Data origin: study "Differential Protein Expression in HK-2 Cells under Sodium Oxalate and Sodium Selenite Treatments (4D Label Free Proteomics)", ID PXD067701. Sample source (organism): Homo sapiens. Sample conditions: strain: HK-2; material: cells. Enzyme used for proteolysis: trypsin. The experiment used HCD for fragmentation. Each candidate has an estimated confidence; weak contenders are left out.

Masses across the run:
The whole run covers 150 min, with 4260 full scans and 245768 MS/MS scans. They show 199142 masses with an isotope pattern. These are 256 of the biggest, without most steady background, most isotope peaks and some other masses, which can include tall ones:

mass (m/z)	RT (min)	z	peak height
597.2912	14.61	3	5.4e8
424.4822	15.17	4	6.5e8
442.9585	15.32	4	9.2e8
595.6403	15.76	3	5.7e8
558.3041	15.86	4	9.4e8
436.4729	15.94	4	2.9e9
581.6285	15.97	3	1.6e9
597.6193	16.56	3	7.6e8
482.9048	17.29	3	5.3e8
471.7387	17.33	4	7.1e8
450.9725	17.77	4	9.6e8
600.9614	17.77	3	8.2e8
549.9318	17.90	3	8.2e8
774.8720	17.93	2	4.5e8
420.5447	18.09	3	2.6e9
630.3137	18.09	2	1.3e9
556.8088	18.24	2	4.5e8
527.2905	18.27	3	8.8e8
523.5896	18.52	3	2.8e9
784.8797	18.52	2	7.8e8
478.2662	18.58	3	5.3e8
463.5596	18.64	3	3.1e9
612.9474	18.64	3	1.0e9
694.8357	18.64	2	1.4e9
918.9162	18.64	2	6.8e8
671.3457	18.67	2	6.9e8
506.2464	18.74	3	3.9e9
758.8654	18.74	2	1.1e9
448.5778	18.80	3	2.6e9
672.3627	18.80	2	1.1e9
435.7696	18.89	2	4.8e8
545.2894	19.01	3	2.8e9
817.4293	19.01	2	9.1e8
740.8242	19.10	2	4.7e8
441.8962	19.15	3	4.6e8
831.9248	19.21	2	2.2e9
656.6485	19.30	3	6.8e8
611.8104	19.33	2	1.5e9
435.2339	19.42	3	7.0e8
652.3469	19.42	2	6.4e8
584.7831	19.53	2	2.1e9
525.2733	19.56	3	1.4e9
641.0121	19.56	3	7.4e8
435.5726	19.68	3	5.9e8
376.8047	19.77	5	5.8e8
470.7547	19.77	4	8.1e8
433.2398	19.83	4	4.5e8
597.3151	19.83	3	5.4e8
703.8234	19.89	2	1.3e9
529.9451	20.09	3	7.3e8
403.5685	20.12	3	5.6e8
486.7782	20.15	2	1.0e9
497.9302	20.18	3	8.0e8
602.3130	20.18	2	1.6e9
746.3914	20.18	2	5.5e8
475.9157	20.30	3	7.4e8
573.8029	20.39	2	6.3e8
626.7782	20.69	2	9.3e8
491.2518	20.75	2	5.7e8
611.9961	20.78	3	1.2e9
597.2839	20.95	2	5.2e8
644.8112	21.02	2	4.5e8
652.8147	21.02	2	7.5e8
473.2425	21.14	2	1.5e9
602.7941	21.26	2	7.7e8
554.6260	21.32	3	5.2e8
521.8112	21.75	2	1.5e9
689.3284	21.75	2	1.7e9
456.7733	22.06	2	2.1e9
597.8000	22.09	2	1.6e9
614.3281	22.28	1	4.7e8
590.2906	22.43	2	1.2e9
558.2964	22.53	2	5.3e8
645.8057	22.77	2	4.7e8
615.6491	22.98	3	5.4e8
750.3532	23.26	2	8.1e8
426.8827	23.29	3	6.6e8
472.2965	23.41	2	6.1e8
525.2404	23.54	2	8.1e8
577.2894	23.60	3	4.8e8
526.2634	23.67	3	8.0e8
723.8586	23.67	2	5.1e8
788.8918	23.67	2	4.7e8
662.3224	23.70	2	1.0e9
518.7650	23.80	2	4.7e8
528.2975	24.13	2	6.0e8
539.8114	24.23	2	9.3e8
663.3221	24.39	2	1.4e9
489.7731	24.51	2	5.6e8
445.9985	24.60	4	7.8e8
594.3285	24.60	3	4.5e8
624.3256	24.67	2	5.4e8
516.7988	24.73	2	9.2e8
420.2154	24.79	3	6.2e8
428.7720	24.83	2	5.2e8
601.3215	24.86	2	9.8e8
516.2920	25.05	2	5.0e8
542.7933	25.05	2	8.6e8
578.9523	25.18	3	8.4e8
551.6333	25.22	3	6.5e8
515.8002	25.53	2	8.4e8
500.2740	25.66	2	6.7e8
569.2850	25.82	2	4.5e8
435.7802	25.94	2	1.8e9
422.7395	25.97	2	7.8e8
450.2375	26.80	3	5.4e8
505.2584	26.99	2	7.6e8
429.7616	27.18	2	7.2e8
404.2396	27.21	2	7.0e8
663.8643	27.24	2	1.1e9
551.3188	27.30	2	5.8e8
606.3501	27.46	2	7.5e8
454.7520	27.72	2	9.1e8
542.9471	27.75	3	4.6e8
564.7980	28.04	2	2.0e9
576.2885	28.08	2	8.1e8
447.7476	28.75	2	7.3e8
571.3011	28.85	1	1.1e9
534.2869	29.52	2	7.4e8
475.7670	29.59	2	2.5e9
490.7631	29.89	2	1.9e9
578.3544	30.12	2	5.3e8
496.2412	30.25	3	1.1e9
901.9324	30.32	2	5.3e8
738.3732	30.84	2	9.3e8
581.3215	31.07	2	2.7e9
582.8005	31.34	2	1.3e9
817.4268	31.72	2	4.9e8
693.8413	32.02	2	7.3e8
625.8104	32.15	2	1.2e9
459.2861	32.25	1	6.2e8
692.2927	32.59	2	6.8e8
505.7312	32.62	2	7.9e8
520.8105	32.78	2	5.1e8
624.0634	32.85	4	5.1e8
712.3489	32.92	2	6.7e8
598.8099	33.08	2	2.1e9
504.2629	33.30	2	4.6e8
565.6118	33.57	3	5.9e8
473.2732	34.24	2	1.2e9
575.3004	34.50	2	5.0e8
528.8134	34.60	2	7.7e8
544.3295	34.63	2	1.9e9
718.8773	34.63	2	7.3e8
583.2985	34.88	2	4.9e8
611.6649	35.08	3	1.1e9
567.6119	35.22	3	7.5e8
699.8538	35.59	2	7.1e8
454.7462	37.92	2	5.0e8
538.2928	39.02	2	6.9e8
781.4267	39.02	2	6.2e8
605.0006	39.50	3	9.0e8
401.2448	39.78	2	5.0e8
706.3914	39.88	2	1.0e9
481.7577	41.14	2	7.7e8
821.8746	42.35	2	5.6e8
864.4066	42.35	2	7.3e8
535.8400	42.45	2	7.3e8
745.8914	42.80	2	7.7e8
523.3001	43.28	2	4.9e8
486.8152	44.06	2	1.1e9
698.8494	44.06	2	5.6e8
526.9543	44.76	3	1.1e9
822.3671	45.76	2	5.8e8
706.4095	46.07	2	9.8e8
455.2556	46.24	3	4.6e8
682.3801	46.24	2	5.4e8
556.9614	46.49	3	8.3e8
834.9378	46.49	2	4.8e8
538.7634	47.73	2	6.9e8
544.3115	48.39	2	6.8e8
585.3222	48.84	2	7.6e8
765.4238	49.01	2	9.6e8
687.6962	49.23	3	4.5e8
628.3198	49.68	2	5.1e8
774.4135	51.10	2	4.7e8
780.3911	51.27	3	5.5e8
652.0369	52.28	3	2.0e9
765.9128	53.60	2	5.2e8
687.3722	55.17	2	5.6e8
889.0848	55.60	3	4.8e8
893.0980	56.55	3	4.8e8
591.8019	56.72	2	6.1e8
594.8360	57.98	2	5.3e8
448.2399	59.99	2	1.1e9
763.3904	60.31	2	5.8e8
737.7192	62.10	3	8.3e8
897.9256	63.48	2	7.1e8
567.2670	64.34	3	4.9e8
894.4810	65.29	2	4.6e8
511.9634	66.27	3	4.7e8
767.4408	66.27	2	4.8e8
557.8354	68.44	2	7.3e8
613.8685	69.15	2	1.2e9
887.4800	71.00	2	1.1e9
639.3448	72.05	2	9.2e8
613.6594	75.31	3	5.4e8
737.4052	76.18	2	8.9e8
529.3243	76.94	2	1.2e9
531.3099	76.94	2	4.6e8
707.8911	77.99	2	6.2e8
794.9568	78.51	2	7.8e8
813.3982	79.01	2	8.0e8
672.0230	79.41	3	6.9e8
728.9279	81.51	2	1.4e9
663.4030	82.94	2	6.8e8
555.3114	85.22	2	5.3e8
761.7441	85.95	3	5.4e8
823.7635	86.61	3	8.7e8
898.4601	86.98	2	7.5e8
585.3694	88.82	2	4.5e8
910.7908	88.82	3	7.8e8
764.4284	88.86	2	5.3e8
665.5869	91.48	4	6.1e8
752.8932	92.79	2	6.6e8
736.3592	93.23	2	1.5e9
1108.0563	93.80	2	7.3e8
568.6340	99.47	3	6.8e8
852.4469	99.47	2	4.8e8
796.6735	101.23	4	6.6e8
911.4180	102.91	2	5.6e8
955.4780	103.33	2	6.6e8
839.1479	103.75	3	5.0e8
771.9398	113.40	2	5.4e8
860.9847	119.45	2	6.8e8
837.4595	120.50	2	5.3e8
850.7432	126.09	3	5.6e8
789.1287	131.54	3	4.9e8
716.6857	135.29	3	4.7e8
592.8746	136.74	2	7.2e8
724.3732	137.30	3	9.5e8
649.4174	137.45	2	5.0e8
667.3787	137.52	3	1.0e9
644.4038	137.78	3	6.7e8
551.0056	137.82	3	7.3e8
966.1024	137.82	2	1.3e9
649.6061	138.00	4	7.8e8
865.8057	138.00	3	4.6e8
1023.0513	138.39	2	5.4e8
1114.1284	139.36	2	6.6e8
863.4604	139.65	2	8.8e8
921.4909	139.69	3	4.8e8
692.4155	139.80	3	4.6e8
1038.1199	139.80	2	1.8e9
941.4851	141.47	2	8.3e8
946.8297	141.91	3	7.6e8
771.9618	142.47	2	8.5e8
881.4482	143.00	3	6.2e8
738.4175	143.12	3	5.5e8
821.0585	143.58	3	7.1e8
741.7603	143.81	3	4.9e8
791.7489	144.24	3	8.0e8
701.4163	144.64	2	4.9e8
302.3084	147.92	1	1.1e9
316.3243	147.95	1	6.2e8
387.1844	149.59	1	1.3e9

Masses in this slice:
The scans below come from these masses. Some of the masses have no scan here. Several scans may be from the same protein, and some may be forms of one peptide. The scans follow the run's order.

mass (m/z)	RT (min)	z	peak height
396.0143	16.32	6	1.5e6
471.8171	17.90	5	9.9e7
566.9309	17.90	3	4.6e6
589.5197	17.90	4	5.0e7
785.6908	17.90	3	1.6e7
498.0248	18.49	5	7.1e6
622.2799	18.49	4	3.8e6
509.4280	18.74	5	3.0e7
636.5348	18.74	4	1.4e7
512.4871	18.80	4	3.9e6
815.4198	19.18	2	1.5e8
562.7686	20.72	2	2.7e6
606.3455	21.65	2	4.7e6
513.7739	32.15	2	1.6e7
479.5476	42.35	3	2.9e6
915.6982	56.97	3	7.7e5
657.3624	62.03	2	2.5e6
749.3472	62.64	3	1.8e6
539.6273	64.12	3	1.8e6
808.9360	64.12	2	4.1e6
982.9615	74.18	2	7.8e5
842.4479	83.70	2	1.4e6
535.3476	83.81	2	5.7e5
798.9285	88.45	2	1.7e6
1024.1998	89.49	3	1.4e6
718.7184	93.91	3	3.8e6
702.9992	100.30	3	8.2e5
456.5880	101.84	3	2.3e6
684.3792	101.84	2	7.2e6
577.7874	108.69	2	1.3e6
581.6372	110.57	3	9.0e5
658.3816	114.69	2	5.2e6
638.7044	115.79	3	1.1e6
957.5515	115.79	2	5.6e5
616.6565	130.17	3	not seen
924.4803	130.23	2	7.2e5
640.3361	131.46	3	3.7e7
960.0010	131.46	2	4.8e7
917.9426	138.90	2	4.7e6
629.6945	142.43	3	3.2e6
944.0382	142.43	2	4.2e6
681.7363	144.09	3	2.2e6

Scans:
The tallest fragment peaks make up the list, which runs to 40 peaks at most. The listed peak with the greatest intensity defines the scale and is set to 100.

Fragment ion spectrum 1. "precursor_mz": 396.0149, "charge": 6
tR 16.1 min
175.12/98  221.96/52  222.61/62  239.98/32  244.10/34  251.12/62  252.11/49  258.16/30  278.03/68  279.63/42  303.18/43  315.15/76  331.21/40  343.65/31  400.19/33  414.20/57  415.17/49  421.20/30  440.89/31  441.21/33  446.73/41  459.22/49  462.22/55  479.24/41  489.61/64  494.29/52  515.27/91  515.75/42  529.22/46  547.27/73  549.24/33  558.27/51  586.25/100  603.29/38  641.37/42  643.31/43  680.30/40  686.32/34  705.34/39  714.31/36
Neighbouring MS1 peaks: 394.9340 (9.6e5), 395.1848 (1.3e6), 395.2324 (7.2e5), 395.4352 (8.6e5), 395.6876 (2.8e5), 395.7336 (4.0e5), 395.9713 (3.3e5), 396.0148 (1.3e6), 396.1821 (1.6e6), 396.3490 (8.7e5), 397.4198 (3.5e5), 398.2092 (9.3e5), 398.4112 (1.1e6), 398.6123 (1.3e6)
Proposed peptides:
* GGHGYGGAGDASSGFHGGHFVHM(+15.99)R, 90%
Peak identities: b7 (586.25), y1 (175.12), y9-CH4SO 2+ (515.27), y9 2+ (547.27), y10 3+ (414.20), y12 3+ (462.22), y4-CH4SO (494.29), b10 2+ (415.17), y3 (459.22), b3 (252.11), b6 (529.22), y5 (705.34), b9 (714.31), internal-AGD (244.10), y3-H2O (441.21), y2-CH4SO (258.16)

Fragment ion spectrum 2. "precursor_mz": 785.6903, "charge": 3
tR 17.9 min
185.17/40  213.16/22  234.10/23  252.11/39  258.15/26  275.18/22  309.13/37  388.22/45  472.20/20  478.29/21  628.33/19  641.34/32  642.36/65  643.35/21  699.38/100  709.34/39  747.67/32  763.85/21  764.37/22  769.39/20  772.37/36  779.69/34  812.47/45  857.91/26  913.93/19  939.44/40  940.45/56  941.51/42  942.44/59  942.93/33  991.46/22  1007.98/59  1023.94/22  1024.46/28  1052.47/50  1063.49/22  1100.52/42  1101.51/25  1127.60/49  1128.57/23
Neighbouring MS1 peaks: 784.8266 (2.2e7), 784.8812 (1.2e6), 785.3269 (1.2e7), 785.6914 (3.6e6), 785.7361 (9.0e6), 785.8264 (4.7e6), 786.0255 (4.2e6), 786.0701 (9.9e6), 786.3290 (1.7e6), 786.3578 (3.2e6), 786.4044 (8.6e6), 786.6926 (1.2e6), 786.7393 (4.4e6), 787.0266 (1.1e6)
Proposed peptides:
* GGHGYGGAGDASSGFHGGHFVHMR, 90%
Peak identities: y19 2+ (942.44), y8 (940.45), y21 2+ (1052.47), b3 (252.11), b4 (309.13), precursor-H2O 3+ (779.69), b3-H2O (234.10), y20 2+ (1023.94), y14 2+ (763.85), b5 (472.20), y18 2+ (913.93)

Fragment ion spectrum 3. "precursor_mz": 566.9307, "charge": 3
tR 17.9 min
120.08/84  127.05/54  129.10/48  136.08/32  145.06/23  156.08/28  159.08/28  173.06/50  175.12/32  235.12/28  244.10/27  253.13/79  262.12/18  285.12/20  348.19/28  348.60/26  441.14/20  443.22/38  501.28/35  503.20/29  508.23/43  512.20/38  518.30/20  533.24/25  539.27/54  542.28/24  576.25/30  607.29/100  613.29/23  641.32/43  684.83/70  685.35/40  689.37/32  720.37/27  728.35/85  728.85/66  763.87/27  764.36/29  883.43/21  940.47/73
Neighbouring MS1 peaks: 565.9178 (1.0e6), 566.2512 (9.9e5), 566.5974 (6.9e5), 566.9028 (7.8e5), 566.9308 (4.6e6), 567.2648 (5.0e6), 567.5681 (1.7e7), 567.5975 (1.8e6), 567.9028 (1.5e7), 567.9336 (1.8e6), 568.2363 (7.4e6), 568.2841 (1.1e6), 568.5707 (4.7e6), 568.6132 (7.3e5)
Proposed peptides:
* GDASSGFHGGHFVHMR, 99%
Peak identities: y13 2+ (728.35), immonium F (120.08), y8 (940.47), y12 2+ (684.83), y9 2+ (539.27), b2 (173.06), y11 2+ (641.32), y3 (443.22), y1 (175.12), y5 (689.37), b3 (244.10), y14 2+ (763.87), a2 (145.06)

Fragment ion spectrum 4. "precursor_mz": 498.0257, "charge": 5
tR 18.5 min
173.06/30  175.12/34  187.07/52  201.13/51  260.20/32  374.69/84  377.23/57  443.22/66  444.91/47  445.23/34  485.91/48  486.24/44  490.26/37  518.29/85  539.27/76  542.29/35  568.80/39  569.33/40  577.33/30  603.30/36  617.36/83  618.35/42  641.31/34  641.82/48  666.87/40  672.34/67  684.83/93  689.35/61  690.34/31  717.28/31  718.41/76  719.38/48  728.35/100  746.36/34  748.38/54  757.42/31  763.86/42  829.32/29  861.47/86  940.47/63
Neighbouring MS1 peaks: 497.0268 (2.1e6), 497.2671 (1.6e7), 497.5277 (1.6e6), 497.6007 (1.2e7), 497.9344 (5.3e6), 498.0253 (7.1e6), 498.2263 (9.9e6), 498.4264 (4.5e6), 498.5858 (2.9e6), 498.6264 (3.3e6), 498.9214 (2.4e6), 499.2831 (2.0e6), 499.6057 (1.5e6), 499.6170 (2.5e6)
Against scan 3, this peptide measures about 787.32 Da heavier. Recurring here: scan 3's y1, y3, y8, y9 2+, y11 2+, y12 2+, y13 2+ and y14 2+.
Proposed peptides:
* MGGHGYGGAGDASSGFHGGHFVHMR, 90%
Peak identities: y13 2+ (728.35), y12 2+ (684.83), y9 2+ (539.27), y5-NH3 (672.34), y3 (443.22), y8 (940.47), y5 (689.35), y13 3+ (485.91), y14 2+ (763.86), y4 (542.29), y11 2+ (641.31), y1 (175.12), b8 (717.28)

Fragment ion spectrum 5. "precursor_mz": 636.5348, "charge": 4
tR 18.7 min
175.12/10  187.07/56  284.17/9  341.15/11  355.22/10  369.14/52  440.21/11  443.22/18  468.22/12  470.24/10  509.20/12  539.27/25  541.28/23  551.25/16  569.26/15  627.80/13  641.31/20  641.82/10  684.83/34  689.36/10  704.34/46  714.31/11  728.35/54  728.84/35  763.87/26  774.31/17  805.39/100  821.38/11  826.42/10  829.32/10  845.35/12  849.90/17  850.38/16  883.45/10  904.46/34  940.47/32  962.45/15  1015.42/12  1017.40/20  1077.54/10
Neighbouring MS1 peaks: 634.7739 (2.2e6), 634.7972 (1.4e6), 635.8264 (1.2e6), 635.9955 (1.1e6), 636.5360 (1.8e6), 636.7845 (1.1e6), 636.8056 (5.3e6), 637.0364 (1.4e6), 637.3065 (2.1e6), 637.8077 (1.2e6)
Compared with scan 4, this peptide measures about 57.02 Da heavier. Recurring here: that scan's y3, y5, y8, y9 2+, y11 2+, y12 2+, y13 2+ and y14 2+. Shifted by that mass: scan 4's b8 to 774.31 (b9 here).
Proposed peptides:
* GMGGHGYGGAGDASSGFHGGHFVHMR, 99%
Peak identities: y13 2+ (728.35), y12 2+ (684.83), y8 (940.47), y14 2+ (763.87), y9 2+ (539.27), b12 (1017.40), y11 2+ (641.31), y3 (443.22), b9 (774.31), y16 2+ (849.90), b12 2+ (509.20), b10 (845.35), y15 2+ (821.38), y1 (175.12), y7 (883.45), y5 (689.36), y6 (826.42), y9 (1077.54)

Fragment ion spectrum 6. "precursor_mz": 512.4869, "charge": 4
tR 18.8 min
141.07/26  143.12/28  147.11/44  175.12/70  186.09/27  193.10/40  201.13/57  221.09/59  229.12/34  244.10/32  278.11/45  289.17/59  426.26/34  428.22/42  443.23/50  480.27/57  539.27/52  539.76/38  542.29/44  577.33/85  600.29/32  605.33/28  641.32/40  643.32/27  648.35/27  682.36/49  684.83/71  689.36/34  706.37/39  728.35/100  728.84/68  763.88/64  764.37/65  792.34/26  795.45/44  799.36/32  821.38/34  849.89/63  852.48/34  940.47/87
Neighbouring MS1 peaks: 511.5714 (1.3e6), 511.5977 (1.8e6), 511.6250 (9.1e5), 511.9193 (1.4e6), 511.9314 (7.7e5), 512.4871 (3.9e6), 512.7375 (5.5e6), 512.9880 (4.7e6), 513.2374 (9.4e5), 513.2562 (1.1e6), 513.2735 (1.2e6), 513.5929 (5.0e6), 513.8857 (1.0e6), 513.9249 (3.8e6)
Compared with scan 3, the neutral mass is about 348.15 Da heavier. Shared peaks include that scan's y3, y5, y8, y9 2+, y11 2+, y12 2+, y13 2+ and y14 2+.
Proposed peptides:
* YGGAGDASSGFHGGHFVHMR, 99%
Peak identities: y13 2+ (728.35), y8 (940.47), y12 2+ (684.83), y1 (175.12), y14 2+ (763.88), y16 2+ (849.89), b2 (221.09), y9 2+ (539.27), y3 (443.23), b3 (278.11), y4 (542.29), y11 2+ (641.32), a2 (193.10), y15 2+ (821.38), y5 (689.36), internal-AGD (244.10), internal-GGA (186.09)

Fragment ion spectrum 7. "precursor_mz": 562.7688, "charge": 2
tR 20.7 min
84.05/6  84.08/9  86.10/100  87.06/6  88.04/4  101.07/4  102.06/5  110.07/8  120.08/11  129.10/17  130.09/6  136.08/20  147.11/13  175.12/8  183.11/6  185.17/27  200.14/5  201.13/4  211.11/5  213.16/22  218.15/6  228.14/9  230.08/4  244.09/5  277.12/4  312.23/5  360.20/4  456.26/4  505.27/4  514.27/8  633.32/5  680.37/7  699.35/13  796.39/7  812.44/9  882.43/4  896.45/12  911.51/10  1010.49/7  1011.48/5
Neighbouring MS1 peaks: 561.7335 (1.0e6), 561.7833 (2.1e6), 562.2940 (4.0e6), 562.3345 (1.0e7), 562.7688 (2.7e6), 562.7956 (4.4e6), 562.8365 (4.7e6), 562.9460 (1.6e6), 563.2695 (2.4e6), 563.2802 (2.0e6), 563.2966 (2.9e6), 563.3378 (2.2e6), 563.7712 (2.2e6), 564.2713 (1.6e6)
Proposed peptides:
* DNVYC(+57.02)IGQR, 75%
Peak identities: immonium L/I (86.10), immonium Y (136.08), y1 (175.12), y6 (796.39), immonium N (87.06), immonium Q-NH3 (84.05), y5 (633.32), immonium Q (101.07), y4-NH3 (456.26), b2 (230.08), a1 (88.04), y3 (360.20)

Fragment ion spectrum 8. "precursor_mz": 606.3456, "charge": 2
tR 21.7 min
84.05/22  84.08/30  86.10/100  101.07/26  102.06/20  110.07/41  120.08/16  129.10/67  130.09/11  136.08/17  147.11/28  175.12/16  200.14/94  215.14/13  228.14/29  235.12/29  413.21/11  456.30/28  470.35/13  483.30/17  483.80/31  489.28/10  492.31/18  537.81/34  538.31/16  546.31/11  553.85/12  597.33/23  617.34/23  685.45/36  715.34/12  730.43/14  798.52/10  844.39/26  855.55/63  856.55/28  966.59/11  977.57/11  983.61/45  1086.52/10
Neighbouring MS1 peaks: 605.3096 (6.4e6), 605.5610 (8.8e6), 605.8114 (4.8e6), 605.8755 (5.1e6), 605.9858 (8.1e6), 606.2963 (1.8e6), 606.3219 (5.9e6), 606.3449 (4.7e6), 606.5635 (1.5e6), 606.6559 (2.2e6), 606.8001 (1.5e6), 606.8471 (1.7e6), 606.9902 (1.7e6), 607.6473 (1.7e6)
Proposed peptides:
* HPPSHWPLIK, 55%
Peak identities: immonium L/I (86.10), y1-H2O (129.10), immonium H (110.07), y9 2+ (537.81), immonium K-NH3 (84.08), b2 (235.12), y1 (147.11), precursor-H2O 2+ (597.33), y4 (470.35), y1-NH3 (130.09), y8 (977.57)

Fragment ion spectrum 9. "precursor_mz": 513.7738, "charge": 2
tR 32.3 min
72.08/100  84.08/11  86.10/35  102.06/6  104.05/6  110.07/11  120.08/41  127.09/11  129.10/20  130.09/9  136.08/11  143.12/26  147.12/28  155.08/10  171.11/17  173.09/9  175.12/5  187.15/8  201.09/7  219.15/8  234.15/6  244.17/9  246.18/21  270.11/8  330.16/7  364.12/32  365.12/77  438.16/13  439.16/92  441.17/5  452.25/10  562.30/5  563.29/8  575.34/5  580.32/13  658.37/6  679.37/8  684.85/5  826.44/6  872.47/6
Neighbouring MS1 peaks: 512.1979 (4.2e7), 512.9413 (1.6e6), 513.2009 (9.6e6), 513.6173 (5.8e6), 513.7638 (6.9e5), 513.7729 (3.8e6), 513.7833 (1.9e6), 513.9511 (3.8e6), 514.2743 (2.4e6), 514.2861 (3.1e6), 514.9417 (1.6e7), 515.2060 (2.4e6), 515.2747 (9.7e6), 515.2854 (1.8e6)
Proposed peptides:
* EAFVQFASK, 99%
Peak identities: immonium V (72.08), immonium F (120.08), y1 (147.12), y1-H2O (129.10), y5 (580.32), immonium K-NH3 (84.08), y4 (452.25), y1-NH3 (130.09), a2 (173.09), y6 (679.37), y5-NH3 (563.29), b2 (201.09), y2 (234.15), a1 (102.06), y7 (826.44), y5-H2O (562.30)

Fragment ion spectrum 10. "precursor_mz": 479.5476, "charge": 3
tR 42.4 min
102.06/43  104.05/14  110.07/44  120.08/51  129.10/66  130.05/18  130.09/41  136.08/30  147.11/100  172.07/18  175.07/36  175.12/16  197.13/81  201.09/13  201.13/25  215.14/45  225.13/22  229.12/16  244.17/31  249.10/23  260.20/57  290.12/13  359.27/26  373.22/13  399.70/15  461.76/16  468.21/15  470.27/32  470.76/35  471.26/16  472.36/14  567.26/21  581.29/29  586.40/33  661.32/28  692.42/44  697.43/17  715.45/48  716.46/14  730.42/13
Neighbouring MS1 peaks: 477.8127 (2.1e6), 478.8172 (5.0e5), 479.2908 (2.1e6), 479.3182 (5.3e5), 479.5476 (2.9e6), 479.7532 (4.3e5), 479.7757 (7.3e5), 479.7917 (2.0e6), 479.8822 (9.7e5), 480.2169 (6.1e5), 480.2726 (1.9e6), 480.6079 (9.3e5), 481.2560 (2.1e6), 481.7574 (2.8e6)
Proposed peptides:
* DSTGMFHWC(+57.02)APK, 85%
Peak identities: y1 (147.11), y1-H2O (129.10), immonium F (120.08), immonium H (110.07), y1-NH3 (130.09), a2 (175.07), y2 (244.17), y5 (661.32), y9 2+ (567.26), y6 2+ (399.70), immonium M (104.05)

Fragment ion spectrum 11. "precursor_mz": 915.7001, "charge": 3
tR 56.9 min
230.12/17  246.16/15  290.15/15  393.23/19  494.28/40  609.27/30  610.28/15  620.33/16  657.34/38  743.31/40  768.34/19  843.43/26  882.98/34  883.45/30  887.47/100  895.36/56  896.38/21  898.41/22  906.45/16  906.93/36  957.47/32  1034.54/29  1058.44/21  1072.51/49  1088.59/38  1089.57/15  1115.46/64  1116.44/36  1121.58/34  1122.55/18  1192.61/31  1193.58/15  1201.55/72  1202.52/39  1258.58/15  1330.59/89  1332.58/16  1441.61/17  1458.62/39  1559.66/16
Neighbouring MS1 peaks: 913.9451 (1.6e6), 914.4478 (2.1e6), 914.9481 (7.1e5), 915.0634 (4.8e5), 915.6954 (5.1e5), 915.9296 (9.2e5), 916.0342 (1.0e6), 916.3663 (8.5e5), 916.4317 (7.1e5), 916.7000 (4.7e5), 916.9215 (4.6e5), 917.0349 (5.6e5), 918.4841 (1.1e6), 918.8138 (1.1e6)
Proposed peptides:
* GSYGGFDDYGGYNNYGYGNDGFDDR, 60%
Peak identities: y10 (1115.46), y8 (895.36), y5 (609.27), y2 (290.15)

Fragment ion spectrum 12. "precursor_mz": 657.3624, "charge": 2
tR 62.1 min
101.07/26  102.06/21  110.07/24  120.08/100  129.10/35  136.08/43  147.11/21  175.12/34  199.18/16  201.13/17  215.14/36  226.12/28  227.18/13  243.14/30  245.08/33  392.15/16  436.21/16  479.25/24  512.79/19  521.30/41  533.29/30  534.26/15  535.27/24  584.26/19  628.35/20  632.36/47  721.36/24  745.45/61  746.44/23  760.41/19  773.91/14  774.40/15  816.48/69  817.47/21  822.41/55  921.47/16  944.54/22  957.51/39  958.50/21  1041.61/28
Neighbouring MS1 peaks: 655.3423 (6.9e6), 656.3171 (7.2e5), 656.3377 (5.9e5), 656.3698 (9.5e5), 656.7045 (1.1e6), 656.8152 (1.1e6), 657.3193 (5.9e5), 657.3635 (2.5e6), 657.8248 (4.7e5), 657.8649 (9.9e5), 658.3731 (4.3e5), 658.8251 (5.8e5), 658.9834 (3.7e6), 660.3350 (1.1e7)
Proposed peptides:
* ASGGPQALVNIMR, 99%
Peak identities: y7 (816.48), y6 (745.45), y5 (632.36), y9 2+ (521.30), y1 (175.12), y4 (533.29), y9 (1041.61), immonium Q (101.07), y8 (944.54), y9-NH3 2+ (512.79)

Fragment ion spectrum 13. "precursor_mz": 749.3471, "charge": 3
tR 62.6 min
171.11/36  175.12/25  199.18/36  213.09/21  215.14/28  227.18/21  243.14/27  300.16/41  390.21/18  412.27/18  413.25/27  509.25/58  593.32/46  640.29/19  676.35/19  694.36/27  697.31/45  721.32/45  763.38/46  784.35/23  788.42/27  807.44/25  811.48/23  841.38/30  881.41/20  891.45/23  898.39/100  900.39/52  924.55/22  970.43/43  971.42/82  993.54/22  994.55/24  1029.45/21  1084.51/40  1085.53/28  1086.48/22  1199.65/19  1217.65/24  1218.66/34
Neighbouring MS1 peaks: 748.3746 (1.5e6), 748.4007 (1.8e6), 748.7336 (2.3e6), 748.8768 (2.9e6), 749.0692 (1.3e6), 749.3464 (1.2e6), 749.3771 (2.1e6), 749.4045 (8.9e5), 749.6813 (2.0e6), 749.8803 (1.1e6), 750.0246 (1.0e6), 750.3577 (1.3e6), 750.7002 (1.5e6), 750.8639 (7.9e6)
Proposed peptides:
* ELFLNSTPGGGSGMGGSGMGGYGR, 90%
Peak identities: y10 (898.39), y5 (509.25), y17 2+ (721.32), y7 (697.31), y9 (841.38), a2 (215.14), b2 (243.14), y1 (175.12), y8 (784.35), y6 (640.29), b3 (390.21)

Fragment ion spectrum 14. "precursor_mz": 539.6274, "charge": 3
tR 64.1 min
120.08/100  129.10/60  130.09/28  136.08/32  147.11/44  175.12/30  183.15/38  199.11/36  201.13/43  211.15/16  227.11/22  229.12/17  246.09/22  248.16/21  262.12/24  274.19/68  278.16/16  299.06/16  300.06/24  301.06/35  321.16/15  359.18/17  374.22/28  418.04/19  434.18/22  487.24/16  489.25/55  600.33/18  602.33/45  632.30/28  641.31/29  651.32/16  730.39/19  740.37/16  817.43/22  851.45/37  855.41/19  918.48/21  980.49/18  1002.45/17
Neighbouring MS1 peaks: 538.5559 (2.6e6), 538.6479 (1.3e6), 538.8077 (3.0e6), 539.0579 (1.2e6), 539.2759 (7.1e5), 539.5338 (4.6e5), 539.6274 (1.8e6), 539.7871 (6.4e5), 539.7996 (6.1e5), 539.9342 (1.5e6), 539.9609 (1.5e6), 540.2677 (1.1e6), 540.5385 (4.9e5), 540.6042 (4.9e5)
Proposed peptides:
* MNIQLVTSQIDAQR, 99%
Peak identities: y4 (489.25), y5 (602.33), y1 (175.12), y3 (374.22), b2 (246.09), y7 (817.43), y8 (918.48), y6 (730.39), b5 (600.33), b3 (359.18), b4 (487.24)

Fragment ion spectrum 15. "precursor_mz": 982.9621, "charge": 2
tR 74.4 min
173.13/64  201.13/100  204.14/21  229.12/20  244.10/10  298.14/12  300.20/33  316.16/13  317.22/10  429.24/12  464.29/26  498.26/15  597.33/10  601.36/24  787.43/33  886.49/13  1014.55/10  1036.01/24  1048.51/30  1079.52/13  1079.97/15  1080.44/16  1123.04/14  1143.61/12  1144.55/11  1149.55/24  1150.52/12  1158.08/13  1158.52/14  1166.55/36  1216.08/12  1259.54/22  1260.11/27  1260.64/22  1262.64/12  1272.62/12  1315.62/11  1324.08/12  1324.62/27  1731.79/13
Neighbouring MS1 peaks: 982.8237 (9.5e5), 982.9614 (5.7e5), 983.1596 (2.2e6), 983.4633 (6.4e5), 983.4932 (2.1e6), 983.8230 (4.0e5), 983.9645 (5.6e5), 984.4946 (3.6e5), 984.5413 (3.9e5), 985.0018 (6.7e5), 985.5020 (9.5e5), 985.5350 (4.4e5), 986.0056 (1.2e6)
Proposed peptides:
* NEDGTWLTPNEFEVEGK, 90%
Peak identities: y9 (1048.51), y10 (1149.55), y2 (204.14), y3-NH3 (316.16), y11 (1262.64), b2 (244.10)

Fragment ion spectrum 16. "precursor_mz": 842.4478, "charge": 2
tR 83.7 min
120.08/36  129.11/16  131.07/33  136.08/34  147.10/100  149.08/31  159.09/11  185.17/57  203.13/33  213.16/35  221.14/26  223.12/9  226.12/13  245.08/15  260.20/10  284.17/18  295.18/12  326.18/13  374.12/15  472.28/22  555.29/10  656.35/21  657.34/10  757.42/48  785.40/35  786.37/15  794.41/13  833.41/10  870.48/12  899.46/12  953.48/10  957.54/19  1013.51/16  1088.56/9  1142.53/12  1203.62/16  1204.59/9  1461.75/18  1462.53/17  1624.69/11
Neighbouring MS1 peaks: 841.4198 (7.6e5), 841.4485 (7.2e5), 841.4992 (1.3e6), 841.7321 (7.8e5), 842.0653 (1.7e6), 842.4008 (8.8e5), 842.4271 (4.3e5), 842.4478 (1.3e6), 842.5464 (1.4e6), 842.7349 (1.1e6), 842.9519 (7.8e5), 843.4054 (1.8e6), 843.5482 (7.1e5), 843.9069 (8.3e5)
Proposed peptides:
* AAAGPLDMSLPSTPDIK, 90%
Peak identities: y7 (757.42), y4 (472.28), y9 (957.54), y11 (1203.62), y8 (870.48), y2 (260.20), y10 (1088.56)

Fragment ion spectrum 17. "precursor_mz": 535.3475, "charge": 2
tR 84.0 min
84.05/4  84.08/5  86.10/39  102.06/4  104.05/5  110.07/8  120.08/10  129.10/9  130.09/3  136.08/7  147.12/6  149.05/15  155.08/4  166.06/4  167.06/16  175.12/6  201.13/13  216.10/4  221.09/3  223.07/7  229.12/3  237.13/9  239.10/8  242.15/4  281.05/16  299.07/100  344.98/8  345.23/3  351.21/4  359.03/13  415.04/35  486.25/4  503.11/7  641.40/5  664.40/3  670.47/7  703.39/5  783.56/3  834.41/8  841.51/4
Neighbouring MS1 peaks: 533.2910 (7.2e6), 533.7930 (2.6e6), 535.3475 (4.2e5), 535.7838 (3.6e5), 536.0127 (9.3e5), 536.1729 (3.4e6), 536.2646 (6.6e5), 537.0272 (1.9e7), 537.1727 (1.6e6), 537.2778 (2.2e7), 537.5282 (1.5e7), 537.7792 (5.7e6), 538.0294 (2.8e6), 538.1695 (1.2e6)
Proposed peptides:
* SGAALGVLILR, 45%
Peak identities: immonium L/I (86.10), y6 (670.47), y1 (175.12), b3 (216.10), y7 (783.56)

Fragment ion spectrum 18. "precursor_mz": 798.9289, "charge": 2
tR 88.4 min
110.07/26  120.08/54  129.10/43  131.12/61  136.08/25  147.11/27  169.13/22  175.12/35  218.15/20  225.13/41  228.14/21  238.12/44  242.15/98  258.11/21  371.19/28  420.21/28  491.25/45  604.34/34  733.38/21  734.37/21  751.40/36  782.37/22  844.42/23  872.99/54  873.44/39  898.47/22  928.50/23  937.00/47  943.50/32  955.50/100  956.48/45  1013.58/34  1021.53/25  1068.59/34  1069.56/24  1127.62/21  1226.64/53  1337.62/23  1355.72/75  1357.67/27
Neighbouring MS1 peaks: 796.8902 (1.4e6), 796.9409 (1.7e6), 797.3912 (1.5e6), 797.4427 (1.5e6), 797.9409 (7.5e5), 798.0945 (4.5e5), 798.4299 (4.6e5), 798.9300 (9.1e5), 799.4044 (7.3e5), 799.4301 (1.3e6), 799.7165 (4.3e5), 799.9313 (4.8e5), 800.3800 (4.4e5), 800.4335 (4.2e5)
Proposed peptides:
* IQEGTLGFFIASDAK, 99%
Peak identities: y9 (955.50), b2 (242.15), y13 (1355.72), immonium F (120.08), y12 (1226.64), y5 (491.25), y1-H2O (129.10), b2-NH3 (225.13), y7 (751.40), y10 (1068.59), y6 (604.34), b3 (371.19), y4 (420.21), y1 (147.11), y8 (898.47), internal-QE (258.11), y7-H2O (733.38), y7-NH3 (734.37), y2 (218.15)

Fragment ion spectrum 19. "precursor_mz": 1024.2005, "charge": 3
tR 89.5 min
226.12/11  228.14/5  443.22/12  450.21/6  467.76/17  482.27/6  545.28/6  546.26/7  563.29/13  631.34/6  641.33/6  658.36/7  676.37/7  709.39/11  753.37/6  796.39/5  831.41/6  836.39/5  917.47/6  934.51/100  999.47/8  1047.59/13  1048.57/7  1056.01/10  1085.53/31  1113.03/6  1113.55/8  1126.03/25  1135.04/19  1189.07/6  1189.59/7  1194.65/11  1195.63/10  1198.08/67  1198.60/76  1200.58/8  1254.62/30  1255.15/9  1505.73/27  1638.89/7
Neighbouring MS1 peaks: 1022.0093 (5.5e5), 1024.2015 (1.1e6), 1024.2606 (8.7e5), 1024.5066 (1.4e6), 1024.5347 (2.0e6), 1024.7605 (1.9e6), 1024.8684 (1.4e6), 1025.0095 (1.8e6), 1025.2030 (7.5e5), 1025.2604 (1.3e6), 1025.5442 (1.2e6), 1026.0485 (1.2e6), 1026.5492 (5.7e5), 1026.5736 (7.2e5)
Proposed peptides:
* TSFNLLPQPSSIVLEEDHKVEESC(+57.02)AIK, 60%
Peak identities: y21 2+ (1198.08), y19 2+ (1085.53), y22 2+ (1254.62), b5-NH3 (546.26), b6-H2O (658.36), b6 (676.37), y21-NH3 2+ (1189.59), y21-H2O 2+ (1189.07), b4 (450.21), b5-H2O (545.28), y7 (836.39)

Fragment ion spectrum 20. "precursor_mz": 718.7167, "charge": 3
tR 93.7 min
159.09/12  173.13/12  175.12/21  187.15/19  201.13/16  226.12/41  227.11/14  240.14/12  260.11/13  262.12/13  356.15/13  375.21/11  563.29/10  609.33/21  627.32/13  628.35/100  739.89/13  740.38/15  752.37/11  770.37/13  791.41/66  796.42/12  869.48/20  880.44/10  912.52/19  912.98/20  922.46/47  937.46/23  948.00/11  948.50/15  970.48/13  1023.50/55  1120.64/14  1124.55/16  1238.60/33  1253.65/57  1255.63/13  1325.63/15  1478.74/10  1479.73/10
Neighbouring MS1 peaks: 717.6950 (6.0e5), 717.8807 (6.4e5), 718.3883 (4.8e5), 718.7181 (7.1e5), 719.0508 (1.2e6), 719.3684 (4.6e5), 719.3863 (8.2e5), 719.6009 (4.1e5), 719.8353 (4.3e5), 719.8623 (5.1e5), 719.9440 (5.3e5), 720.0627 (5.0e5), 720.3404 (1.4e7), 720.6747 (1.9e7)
Proposed peptides:
* TSFNLLPQPSSIVLEEDHK, 60%
Peak identities: y11 (1253.65), y6 (770.37), y11 2+ (627.32), y13 2+ (739.89), y14 2+ (796.42), y6-H2O (752.37), b5 (563.29), y13 (1478.74)

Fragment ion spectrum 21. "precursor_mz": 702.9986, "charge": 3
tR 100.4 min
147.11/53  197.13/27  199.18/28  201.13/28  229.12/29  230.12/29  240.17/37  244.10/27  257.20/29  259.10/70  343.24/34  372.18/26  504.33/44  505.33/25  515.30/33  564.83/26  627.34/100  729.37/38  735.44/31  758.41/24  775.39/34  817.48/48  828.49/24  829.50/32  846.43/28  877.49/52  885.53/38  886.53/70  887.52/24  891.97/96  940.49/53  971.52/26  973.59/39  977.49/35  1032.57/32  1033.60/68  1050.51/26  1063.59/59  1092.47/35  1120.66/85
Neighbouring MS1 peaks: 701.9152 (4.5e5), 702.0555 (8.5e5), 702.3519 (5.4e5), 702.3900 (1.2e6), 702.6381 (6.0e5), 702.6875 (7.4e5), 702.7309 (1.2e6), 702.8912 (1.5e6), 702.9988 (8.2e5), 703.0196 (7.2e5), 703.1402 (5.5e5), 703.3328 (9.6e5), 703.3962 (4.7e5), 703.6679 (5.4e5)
Proposed peptides:
* (+42.01)-ATQADLMELDMAMEPDRK, 60%
Peak identities: y1 (147.11), y9 (1092.47), y6 (775.39), y7 (846.43)

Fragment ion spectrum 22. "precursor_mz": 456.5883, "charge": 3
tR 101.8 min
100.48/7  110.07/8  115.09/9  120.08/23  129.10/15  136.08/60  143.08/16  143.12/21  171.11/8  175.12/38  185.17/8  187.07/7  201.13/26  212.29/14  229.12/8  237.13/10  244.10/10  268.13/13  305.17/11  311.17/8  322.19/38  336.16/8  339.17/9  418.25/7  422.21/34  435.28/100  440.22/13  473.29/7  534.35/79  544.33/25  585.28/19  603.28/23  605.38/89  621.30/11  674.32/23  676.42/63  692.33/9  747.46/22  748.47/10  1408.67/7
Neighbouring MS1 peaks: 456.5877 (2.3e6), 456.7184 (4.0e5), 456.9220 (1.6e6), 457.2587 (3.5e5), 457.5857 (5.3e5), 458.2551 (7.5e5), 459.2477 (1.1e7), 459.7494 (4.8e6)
Proposed peptides:
* EGVATYAAAVLFR, 99%
Peak identities: y3 (435.28), y5 (605.38), y4 (534.35), y6 (676.42), immonium Y (136.08), y2 (322.19), y1 (175.12), b6-H2O (603.28), immonium F (120.08), b7-H2O (674.32), y7 (747.46), internal-VA-CO (143.12), internal-AA (143.08), b5-H2O (440.22), b3-H2O (268.13), b6 (621.30), y2-NH3 (305.17), internal-AA-CO (115.09), b7 (692.33), b4-H2O (339.17), internal-VA (171.11), internal-ATY (336.16), y3-NH3 (418.25), b2 (187.07)

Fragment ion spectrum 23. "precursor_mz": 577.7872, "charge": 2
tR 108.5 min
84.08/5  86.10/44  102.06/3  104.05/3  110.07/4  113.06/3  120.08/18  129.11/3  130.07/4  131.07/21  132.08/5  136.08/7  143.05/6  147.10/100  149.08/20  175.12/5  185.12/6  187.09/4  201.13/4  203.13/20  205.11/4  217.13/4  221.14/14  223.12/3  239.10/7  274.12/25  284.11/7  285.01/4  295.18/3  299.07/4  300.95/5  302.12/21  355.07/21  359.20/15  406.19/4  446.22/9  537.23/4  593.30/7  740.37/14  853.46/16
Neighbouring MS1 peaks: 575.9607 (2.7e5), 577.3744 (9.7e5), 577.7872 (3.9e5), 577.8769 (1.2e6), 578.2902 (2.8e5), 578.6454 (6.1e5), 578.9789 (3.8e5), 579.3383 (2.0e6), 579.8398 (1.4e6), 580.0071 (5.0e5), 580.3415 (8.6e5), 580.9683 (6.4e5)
Proposed peptides:
* DWLFFSPDK, 99%
Peak identities: immonium L/I (86.10), a2 (274.12), b2 (302.12), immonium F (120.08), y7 (853.46), y3 (359.20), y6 (740.37), y4 (446.22), y5 (593.30), b2-H2O (284.11), immonium K-NH3 (84.08)

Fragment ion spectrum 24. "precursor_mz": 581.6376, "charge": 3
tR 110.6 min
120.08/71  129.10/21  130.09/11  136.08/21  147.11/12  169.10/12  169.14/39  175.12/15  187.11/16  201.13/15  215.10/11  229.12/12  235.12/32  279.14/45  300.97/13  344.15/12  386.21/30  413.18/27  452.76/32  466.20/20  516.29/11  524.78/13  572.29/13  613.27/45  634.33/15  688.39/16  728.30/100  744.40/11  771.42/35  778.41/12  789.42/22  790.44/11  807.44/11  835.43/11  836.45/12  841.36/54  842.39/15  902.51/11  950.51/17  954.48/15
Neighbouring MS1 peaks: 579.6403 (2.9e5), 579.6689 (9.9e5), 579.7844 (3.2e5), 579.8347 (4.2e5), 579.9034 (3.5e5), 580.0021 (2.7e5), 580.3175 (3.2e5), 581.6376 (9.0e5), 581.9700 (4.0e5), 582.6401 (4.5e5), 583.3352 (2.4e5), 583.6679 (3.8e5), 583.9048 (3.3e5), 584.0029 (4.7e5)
Proposed peptides:
* PHPAITATLLDFMC(+57.02)R, 99%
Peak identities: y5 (728.30), immonium F (120.08), y6 (841.36), y4 (613.27), b8-H2O (771.42), b2 (235.12), b8-H2O 2+ (386.21), b8 (789.42), y3 (466.20), b7 (688.39), y7 (954.48), y1 (175.12), internal-LD (229.12), b5 (516.29), b9 (902.51)

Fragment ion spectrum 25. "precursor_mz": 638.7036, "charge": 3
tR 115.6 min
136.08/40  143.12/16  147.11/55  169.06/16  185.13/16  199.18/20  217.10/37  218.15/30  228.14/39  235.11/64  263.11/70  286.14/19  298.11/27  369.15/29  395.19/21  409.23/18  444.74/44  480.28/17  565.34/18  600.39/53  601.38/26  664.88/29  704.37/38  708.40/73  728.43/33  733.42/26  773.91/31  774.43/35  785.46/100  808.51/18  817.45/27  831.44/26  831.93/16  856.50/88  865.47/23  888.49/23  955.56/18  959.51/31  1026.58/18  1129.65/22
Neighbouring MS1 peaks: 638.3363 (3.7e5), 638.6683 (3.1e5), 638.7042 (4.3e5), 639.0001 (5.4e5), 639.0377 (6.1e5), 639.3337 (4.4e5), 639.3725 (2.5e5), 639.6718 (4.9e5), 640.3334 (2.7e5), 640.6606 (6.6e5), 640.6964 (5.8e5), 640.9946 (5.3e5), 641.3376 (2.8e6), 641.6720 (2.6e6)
Proposed peptides:
* VQIEYALAAVAGGAPSVGIK, 90%
Peak identities: y9 (785.46), y10 (856.50), y1 (147.11), y6 (600.39), immonium Y (136.08), b2 (228.14), b6 (704.37), y8 (728.43), b9 (959.51), b7 (817.45), b8 (888.49), b11 (1129.65), y12 (1026.58), y11 (955.56)

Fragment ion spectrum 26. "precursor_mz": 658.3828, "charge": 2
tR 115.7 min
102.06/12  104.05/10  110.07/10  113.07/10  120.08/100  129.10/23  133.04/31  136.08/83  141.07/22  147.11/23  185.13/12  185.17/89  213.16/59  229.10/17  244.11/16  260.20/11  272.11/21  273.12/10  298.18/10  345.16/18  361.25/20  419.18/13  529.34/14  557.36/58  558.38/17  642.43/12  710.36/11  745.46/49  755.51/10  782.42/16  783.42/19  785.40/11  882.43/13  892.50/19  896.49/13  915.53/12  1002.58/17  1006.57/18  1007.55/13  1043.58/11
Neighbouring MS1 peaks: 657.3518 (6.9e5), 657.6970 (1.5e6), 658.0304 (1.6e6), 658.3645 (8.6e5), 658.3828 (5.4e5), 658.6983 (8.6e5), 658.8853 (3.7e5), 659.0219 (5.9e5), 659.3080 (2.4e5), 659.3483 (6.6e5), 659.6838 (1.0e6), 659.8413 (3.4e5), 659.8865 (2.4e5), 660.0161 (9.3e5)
Proposed peptides:
* EALSC(+57.02)LLLQLR, 90%
Peak identities: y8 (1002.58), y4 (529.34), y5 (642.43), a1 (102.06), y7 (915.53), y6 (755.51)

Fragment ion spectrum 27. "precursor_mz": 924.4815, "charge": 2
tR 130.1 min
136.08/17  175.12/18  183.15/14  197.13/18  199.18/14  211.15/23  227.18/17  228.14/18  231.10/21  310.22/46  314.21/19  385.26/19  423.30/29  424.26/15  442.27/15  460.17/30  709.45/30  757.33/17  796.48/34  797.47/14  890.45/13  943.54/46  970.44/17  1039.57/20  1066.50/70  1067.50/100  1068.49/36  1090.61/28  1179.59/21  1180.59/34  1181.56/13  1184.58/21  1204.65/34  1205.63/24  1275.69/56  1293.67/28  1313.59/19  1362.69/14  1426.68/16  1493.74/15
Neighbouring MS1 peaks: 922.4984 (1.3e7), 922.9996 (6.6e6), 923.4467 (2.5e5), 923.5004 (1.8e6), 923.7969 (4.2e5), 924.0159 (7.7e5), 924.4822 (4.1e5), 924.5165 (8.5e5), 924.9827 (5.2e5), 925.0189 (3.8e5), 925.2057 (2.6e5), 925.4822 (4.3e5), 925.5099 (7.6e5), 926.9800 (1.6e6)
Proposed peptides:
* TENDIANFFSPLNPIR, 99%
Peak identities: y11 (1275.69), y8 (943.54), y7 (796.48), y10 (1204.65), y6 (709.45), b4 (460.17), y9 (1090.61), b2 (231.10), y3 (385.26), y1 (175.12)

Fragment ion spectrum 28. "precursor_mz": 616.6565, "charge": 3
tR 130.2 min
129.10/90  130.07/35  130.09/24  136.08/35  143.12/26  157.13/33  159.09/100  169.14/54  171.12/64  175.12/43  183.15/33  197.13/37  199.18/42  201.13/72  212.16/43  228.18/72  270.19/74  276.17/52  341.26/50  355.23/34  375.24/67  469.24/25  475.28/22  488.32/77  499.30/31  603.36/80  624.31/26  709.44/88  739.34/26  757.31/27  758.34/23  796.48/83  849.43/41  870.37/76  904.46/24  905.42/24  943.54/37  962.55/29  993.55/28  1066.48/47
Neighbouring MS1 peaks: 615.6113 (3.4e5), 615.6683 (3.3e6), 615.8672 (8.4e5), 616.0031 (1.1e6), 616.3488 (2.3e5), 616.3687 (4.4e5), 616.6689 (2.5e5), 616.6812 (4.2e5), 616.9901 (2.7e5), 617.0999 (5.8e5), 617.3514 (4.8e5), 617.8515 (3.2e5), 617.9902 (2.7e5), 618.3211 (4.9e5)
Same neutral mass as scan 27, in a different charge state and at about the same time. The peaks in common include that scan's y1, y6, y7 and y8.
Proposed peptides:
* TENDIANFFSPLNPIR, 90%
Peak identities: y6 (709.44), y7 (796.48), y1 (175.12), y8 (943.54), y6 2+ (355.23), y4 (499.30), b8 (905.42), b7 (758.34)

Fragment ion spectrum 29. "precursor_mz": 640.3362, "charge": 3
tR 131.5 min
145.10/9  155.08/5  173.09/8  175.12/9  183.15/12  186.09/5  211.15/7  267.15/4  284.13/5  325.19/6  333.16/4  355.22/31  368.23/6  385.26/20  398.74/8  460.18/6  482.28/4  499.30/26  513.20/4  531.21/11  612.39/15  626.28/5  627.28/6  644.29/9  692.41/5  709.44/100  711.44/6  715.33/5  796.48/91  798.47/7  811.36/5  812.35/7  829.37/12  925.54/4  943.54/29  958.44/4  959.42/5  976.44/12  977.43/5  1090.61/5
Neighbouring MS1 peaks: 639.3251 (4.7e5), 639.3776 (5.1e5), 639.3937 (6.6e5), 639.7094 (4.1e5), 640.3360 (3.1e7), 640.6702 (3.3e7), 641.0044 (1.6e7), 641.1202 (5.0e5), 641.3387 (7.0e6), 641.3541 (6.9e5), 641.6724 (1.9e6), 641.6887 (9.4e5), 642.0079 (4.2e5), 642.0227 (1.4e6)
Relative to scan 27, the neutral mass is about 71.04 Da heavier. Shared peaks include scan 27's y1, y3, y6, y7, y8 and y9. Shifted by that mass: that scan's b4 to 531.21 (b5 here).
Proposed peptides:
* ATENDIANFFSPLNPIR, 99%
Peak identities: y6 (709.44), y7 (796.48), y6 2+ (355.22), y8 (943.54), y4 (499.30), y3 (385.26), y5 (612.39), b8 (829.37), internal-PL-CO (183.15), b9 (976.44), b5 (531.21), a2 (145.10), b6 (644.29), y1 (175.12), b2 (173.09), y7 2+ (398.74), b8-NH3 (812.35), internal-PL (211.15), internal-TEND (460.18), y3-NH3 (368.23), b6-NH3 (627.28), internal-PLN (325.19), y9 (1090.61), b7 (715.33), b9-NH3 (959.42), b8-H2O (811.36), b2-H2O (155.08), b6-H2O (626.28), b3-H2O (284.13), y6-NH3 (692.41), internal-AN (186.09), y4-NH3 (482.28), y8-H2O (925.54), b9-H2O (958.44), internal-ANF (333.16), b5-H2O (513.20)

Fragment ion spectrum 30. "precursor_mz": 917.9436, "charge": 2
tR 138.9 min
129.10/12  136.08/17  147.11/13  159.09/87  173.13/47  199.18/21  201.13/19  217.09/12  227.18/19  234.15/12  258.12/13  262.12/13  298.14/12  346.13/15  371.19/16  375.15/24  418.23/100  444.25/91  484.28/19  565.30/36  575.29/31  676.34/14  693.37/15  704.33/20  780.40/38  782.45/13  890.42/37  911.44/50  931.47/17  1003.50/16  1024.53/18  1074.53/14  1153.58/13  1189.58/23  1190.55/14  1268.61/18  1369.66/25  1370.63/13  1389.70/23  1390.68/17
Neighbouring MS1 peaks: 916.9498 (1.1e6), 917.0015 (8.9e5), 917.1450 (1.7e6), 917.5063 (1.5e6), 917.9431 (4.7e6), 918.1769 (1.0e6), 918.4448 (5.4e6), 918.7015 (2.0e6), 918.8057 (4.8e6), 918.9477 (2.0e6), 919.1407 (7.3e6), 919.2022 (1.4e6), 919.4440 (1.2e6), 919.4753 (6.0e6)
Proposed peptides:
* GMWASLDALWEMPAEK, 99%
Peak identities: y4 (444.25), immonium W (159.09), y7 (890.42), y5 (575.29), b3 (375.15), y12 (1389.70), y10 (1189.58), y6 (704.33), y8 (1003.50), y9 (1074.53), y1 (147.11), y1-H2O (129.10)

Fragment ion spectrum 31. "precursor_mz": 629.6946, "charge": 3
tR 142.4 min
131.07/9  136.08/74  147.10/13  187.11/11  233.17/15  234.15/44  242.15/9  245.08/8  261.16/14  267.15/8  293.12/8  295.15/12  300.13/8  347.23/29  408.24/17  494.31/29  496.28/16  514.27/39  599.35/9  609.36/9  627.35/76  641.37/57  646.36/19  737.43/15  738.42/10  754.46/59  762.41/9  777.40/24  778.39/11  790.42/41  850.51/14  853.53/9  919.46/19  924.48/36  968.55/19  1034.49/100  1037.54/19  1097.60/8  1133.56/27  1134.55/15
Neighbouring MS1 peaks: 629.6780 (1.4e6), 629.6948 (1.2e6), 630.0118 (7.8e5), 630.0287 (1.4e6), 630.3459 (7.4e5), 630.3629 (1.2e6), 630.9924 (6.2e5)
Proposed peptides:
* LDGPILQILFMNNAISK, 99%
Peak identities: y2 (234.15), y8 (924.48), y3 (347.23), y7 (777.40), y9 (1037.54), y6 (646.36), b5 (496.28), b7 (737.43), b8 (850.51), b6 (609.36), internal-NNA (300.13)
Apparently also in the isolation window: DRLEIYEDVLFFLSK (3+, m/z 629.68): b4 (514.27), b5 (627.35), y5 (641.37), y6 (754.46), y7 (853.53), b7 (919.46), y8 (968.55), b8 (1034.49)

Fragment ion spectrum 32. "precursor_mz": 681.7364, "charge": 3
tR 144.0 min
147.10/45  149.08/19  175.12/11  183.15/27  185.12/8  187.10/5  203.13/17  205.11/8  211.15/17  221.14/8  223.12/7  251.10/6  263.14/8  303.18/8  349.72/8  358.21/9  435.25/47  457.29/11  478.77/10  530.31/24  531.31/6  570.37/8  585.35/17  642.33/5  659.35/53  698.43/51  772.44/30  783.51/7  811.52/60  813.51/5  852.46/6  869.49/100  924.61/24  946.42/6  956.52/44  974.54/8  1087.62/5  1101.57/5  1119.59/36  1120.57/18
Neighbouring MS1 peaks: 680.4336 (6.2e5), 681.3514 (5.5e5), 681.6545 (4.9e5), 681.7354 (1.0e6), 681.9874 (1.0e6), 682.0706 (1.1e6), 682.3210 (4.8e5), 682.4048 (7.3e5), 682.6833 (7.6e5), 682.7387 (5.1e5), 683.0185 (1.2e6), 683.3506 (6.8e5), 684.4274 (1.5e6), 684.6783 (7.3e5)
Proposed peptides:
* IPLFVQLLYSPIENIQR, 99%
Peak identities: y7 (869.49), b7 (811.52), y5 (659.35), b6 (698.43), y7 2+ (435.25), y8 (956.52), y9 (1119.59), y6 (772.44), a2 (183.15), b8 (924.61), y4 (530.31), internal-PLFVQ (585.35), b2 (211.15), y1 (175.12), internal-PLFV (457.29), y8 2+ (478.77), b5 (570.37), y2 (303.18), y7-NH3 (852.46), internal-YS (251.10), y9-H2O (1101.57), y5-NH3 (642.33)

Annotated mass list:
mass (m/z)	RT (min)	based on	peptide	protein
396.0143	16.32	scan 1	GGHGYGGAGDASSGFHGGHFVHM(+15.99)R	HNRNPH3
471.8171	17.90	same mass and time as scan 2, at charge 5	GGHGYGGAGDASSGFHGGHFVHMR	HNRNPH3
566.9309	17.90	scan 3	GDASSGFHGGHFVHMR	HNRNPH3
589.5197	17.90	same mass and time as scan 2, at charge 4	GGHGYGGAGDASSGFHGGHFVHMR	HNRNPH3
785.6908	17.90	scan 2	GGHGYGGAGDASSGFHGGHFVHMR	HNRNPH3
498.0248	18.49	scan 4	MGGHGYGGAGDASSGFHGGHFVHMR	HNRNPH3
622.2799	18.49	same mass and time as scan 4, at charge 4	MGGHGYGGAGDASSGFHGGHFVHMR	HNRNPH3
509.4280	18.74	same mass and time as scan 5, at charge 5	GMGGHGYGGAGDASSGFHGGHFVHMR	HNRNPH3
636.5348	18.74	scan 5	GMGGHGYGGAGDASSGFHGGHFVHMR	HNRNPH3
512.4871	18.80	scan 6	YGGAGDASSGFHGGHFVHMR	HNRNPH3
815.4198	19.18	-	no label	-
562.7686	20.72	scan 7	DNVYC(+57.02)IGQR (uncertain)	NCK2, if the peptide is right
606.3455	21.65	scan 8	HPPSHWPLIK (uncertain)	CTNNB1, if the peptide is right
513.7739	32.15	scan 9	EAFVQFASK	HNRNPH3
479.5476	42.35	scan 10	DSTGMFHWC(+57.02)APK	KCNMA1
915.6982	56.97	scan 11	GSYGGFDDYGGYNNYGYGNDGFDDR (uncertain)	a variant or close relative of HNRNPH3, if the peptide is right
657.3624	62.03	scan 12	ASGGPQALVNIMR	CTNNB1
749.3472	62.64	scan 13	ELFLNSTPGGGSGMGGSGMGGYGR	HNRNPH3
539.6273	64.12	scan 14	MNIQLVTSQIDAQR	ALYREF
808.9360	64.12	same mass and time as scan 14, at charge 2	MNIQLVTSQIDAQR	ALYREF
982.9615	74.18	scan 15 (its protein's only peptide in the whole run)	NEDGTWLTPNEFEVEGK	SP110 (rests on one peptide)
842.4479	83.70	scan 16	AAAGPLDMSLPSTPDIK	ATF7
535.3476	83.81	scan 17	SGAALGVLILR (only a guess)	STK11IP, if the peptide is right
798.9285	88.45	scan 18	IQEGTLGFFIASDAK	KCNMA1
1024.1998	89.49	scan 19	TSFNLLPQPSSIVLEEDHKVEESC(+57.02)AIK (uncertain)	ZCCHC8, if the peptide is right
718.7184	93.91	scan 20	TSFNLLPQPSSIVLEEDHK (uncertain)	ZCCHC8, if the peptide is right
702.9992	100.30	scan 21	(+42.01)-ATQADLMELDMAMEPDRK (uncertain)	CTNNB1, if the peptide is right
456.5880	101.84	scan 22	EGVATYAAAVLFR	CTNNB1
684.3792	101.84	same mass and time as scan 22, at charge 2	EGVATYAAAVLFR	CTNNB1
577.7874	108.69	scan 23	DWLFFSPDK	INTS3
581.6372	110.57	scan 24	PHPAITATLLDFMC(+57.02)R	INTS3
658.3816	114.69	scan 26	EALSC(+57.02)LLLQLR	INTS3
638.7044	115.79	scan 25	VQIEYALAAVAGGAPSVGIK	PSMA2
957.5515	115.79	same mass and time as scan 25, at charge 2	VQIEYALAAVAGGAPSVGIK	PSMA2
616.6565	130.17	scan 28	TENDIANFFSPLNPIR	HNRNPH3
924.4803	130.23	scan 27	TENDIANFFSPLNPIR	HNRNPH3
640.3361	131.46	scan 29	ATENDIANFFSPLNPIR	HNRNPH3
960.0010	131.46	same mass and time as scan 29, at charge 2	ATENDIANFFSPLNPIR	HNRNPH3
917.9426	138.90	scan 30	GMWASLDALWEMPAEK	ZMPSTE24
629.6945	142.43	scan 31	LDGPILQILFMNNAISK	ZCCHC8
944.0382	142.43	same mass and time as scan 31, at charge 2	LDGPILQILFMNNAISK	ZCCHC8
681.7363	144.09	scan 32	IPLFVQLLYSPIENIQR	CTNNB1

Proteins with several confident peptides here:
- Scans 1, 2, 3, 4, 5, 6, 9, 13, 27, 28 and 29: 9 peptides of Heterogeneous nuclear ribonucleoprotein H3 (HNRNPH3, P31942). These scans cover residues 59-67, 175-200, 206-222 and 264-287 of its 346 residues. Scan 11 may belong here too.
- Scans 10 and 18: 2 peptides of Calcium-activated potassium channel subunit alpha-1 (KCNMA1, Q12791). These scans cover residues 654-668 and 810-821 of its 1236 residues.
- Scans 12, 22 and 32: 3 peptides of Catenin beta-1 (CTNNB1, P35222). These scans cover residues 317-329, 596-612 and 649-661 of its 781 residues. Scans 8 and 21 may belong here too.
- Scans 23, 24 and 26: 3 peptides of Integrator complex subunit 3 (INTS3, Q68E01). These scans cover residues 399-407, 426-440 and 839-849 of its 1043 residues.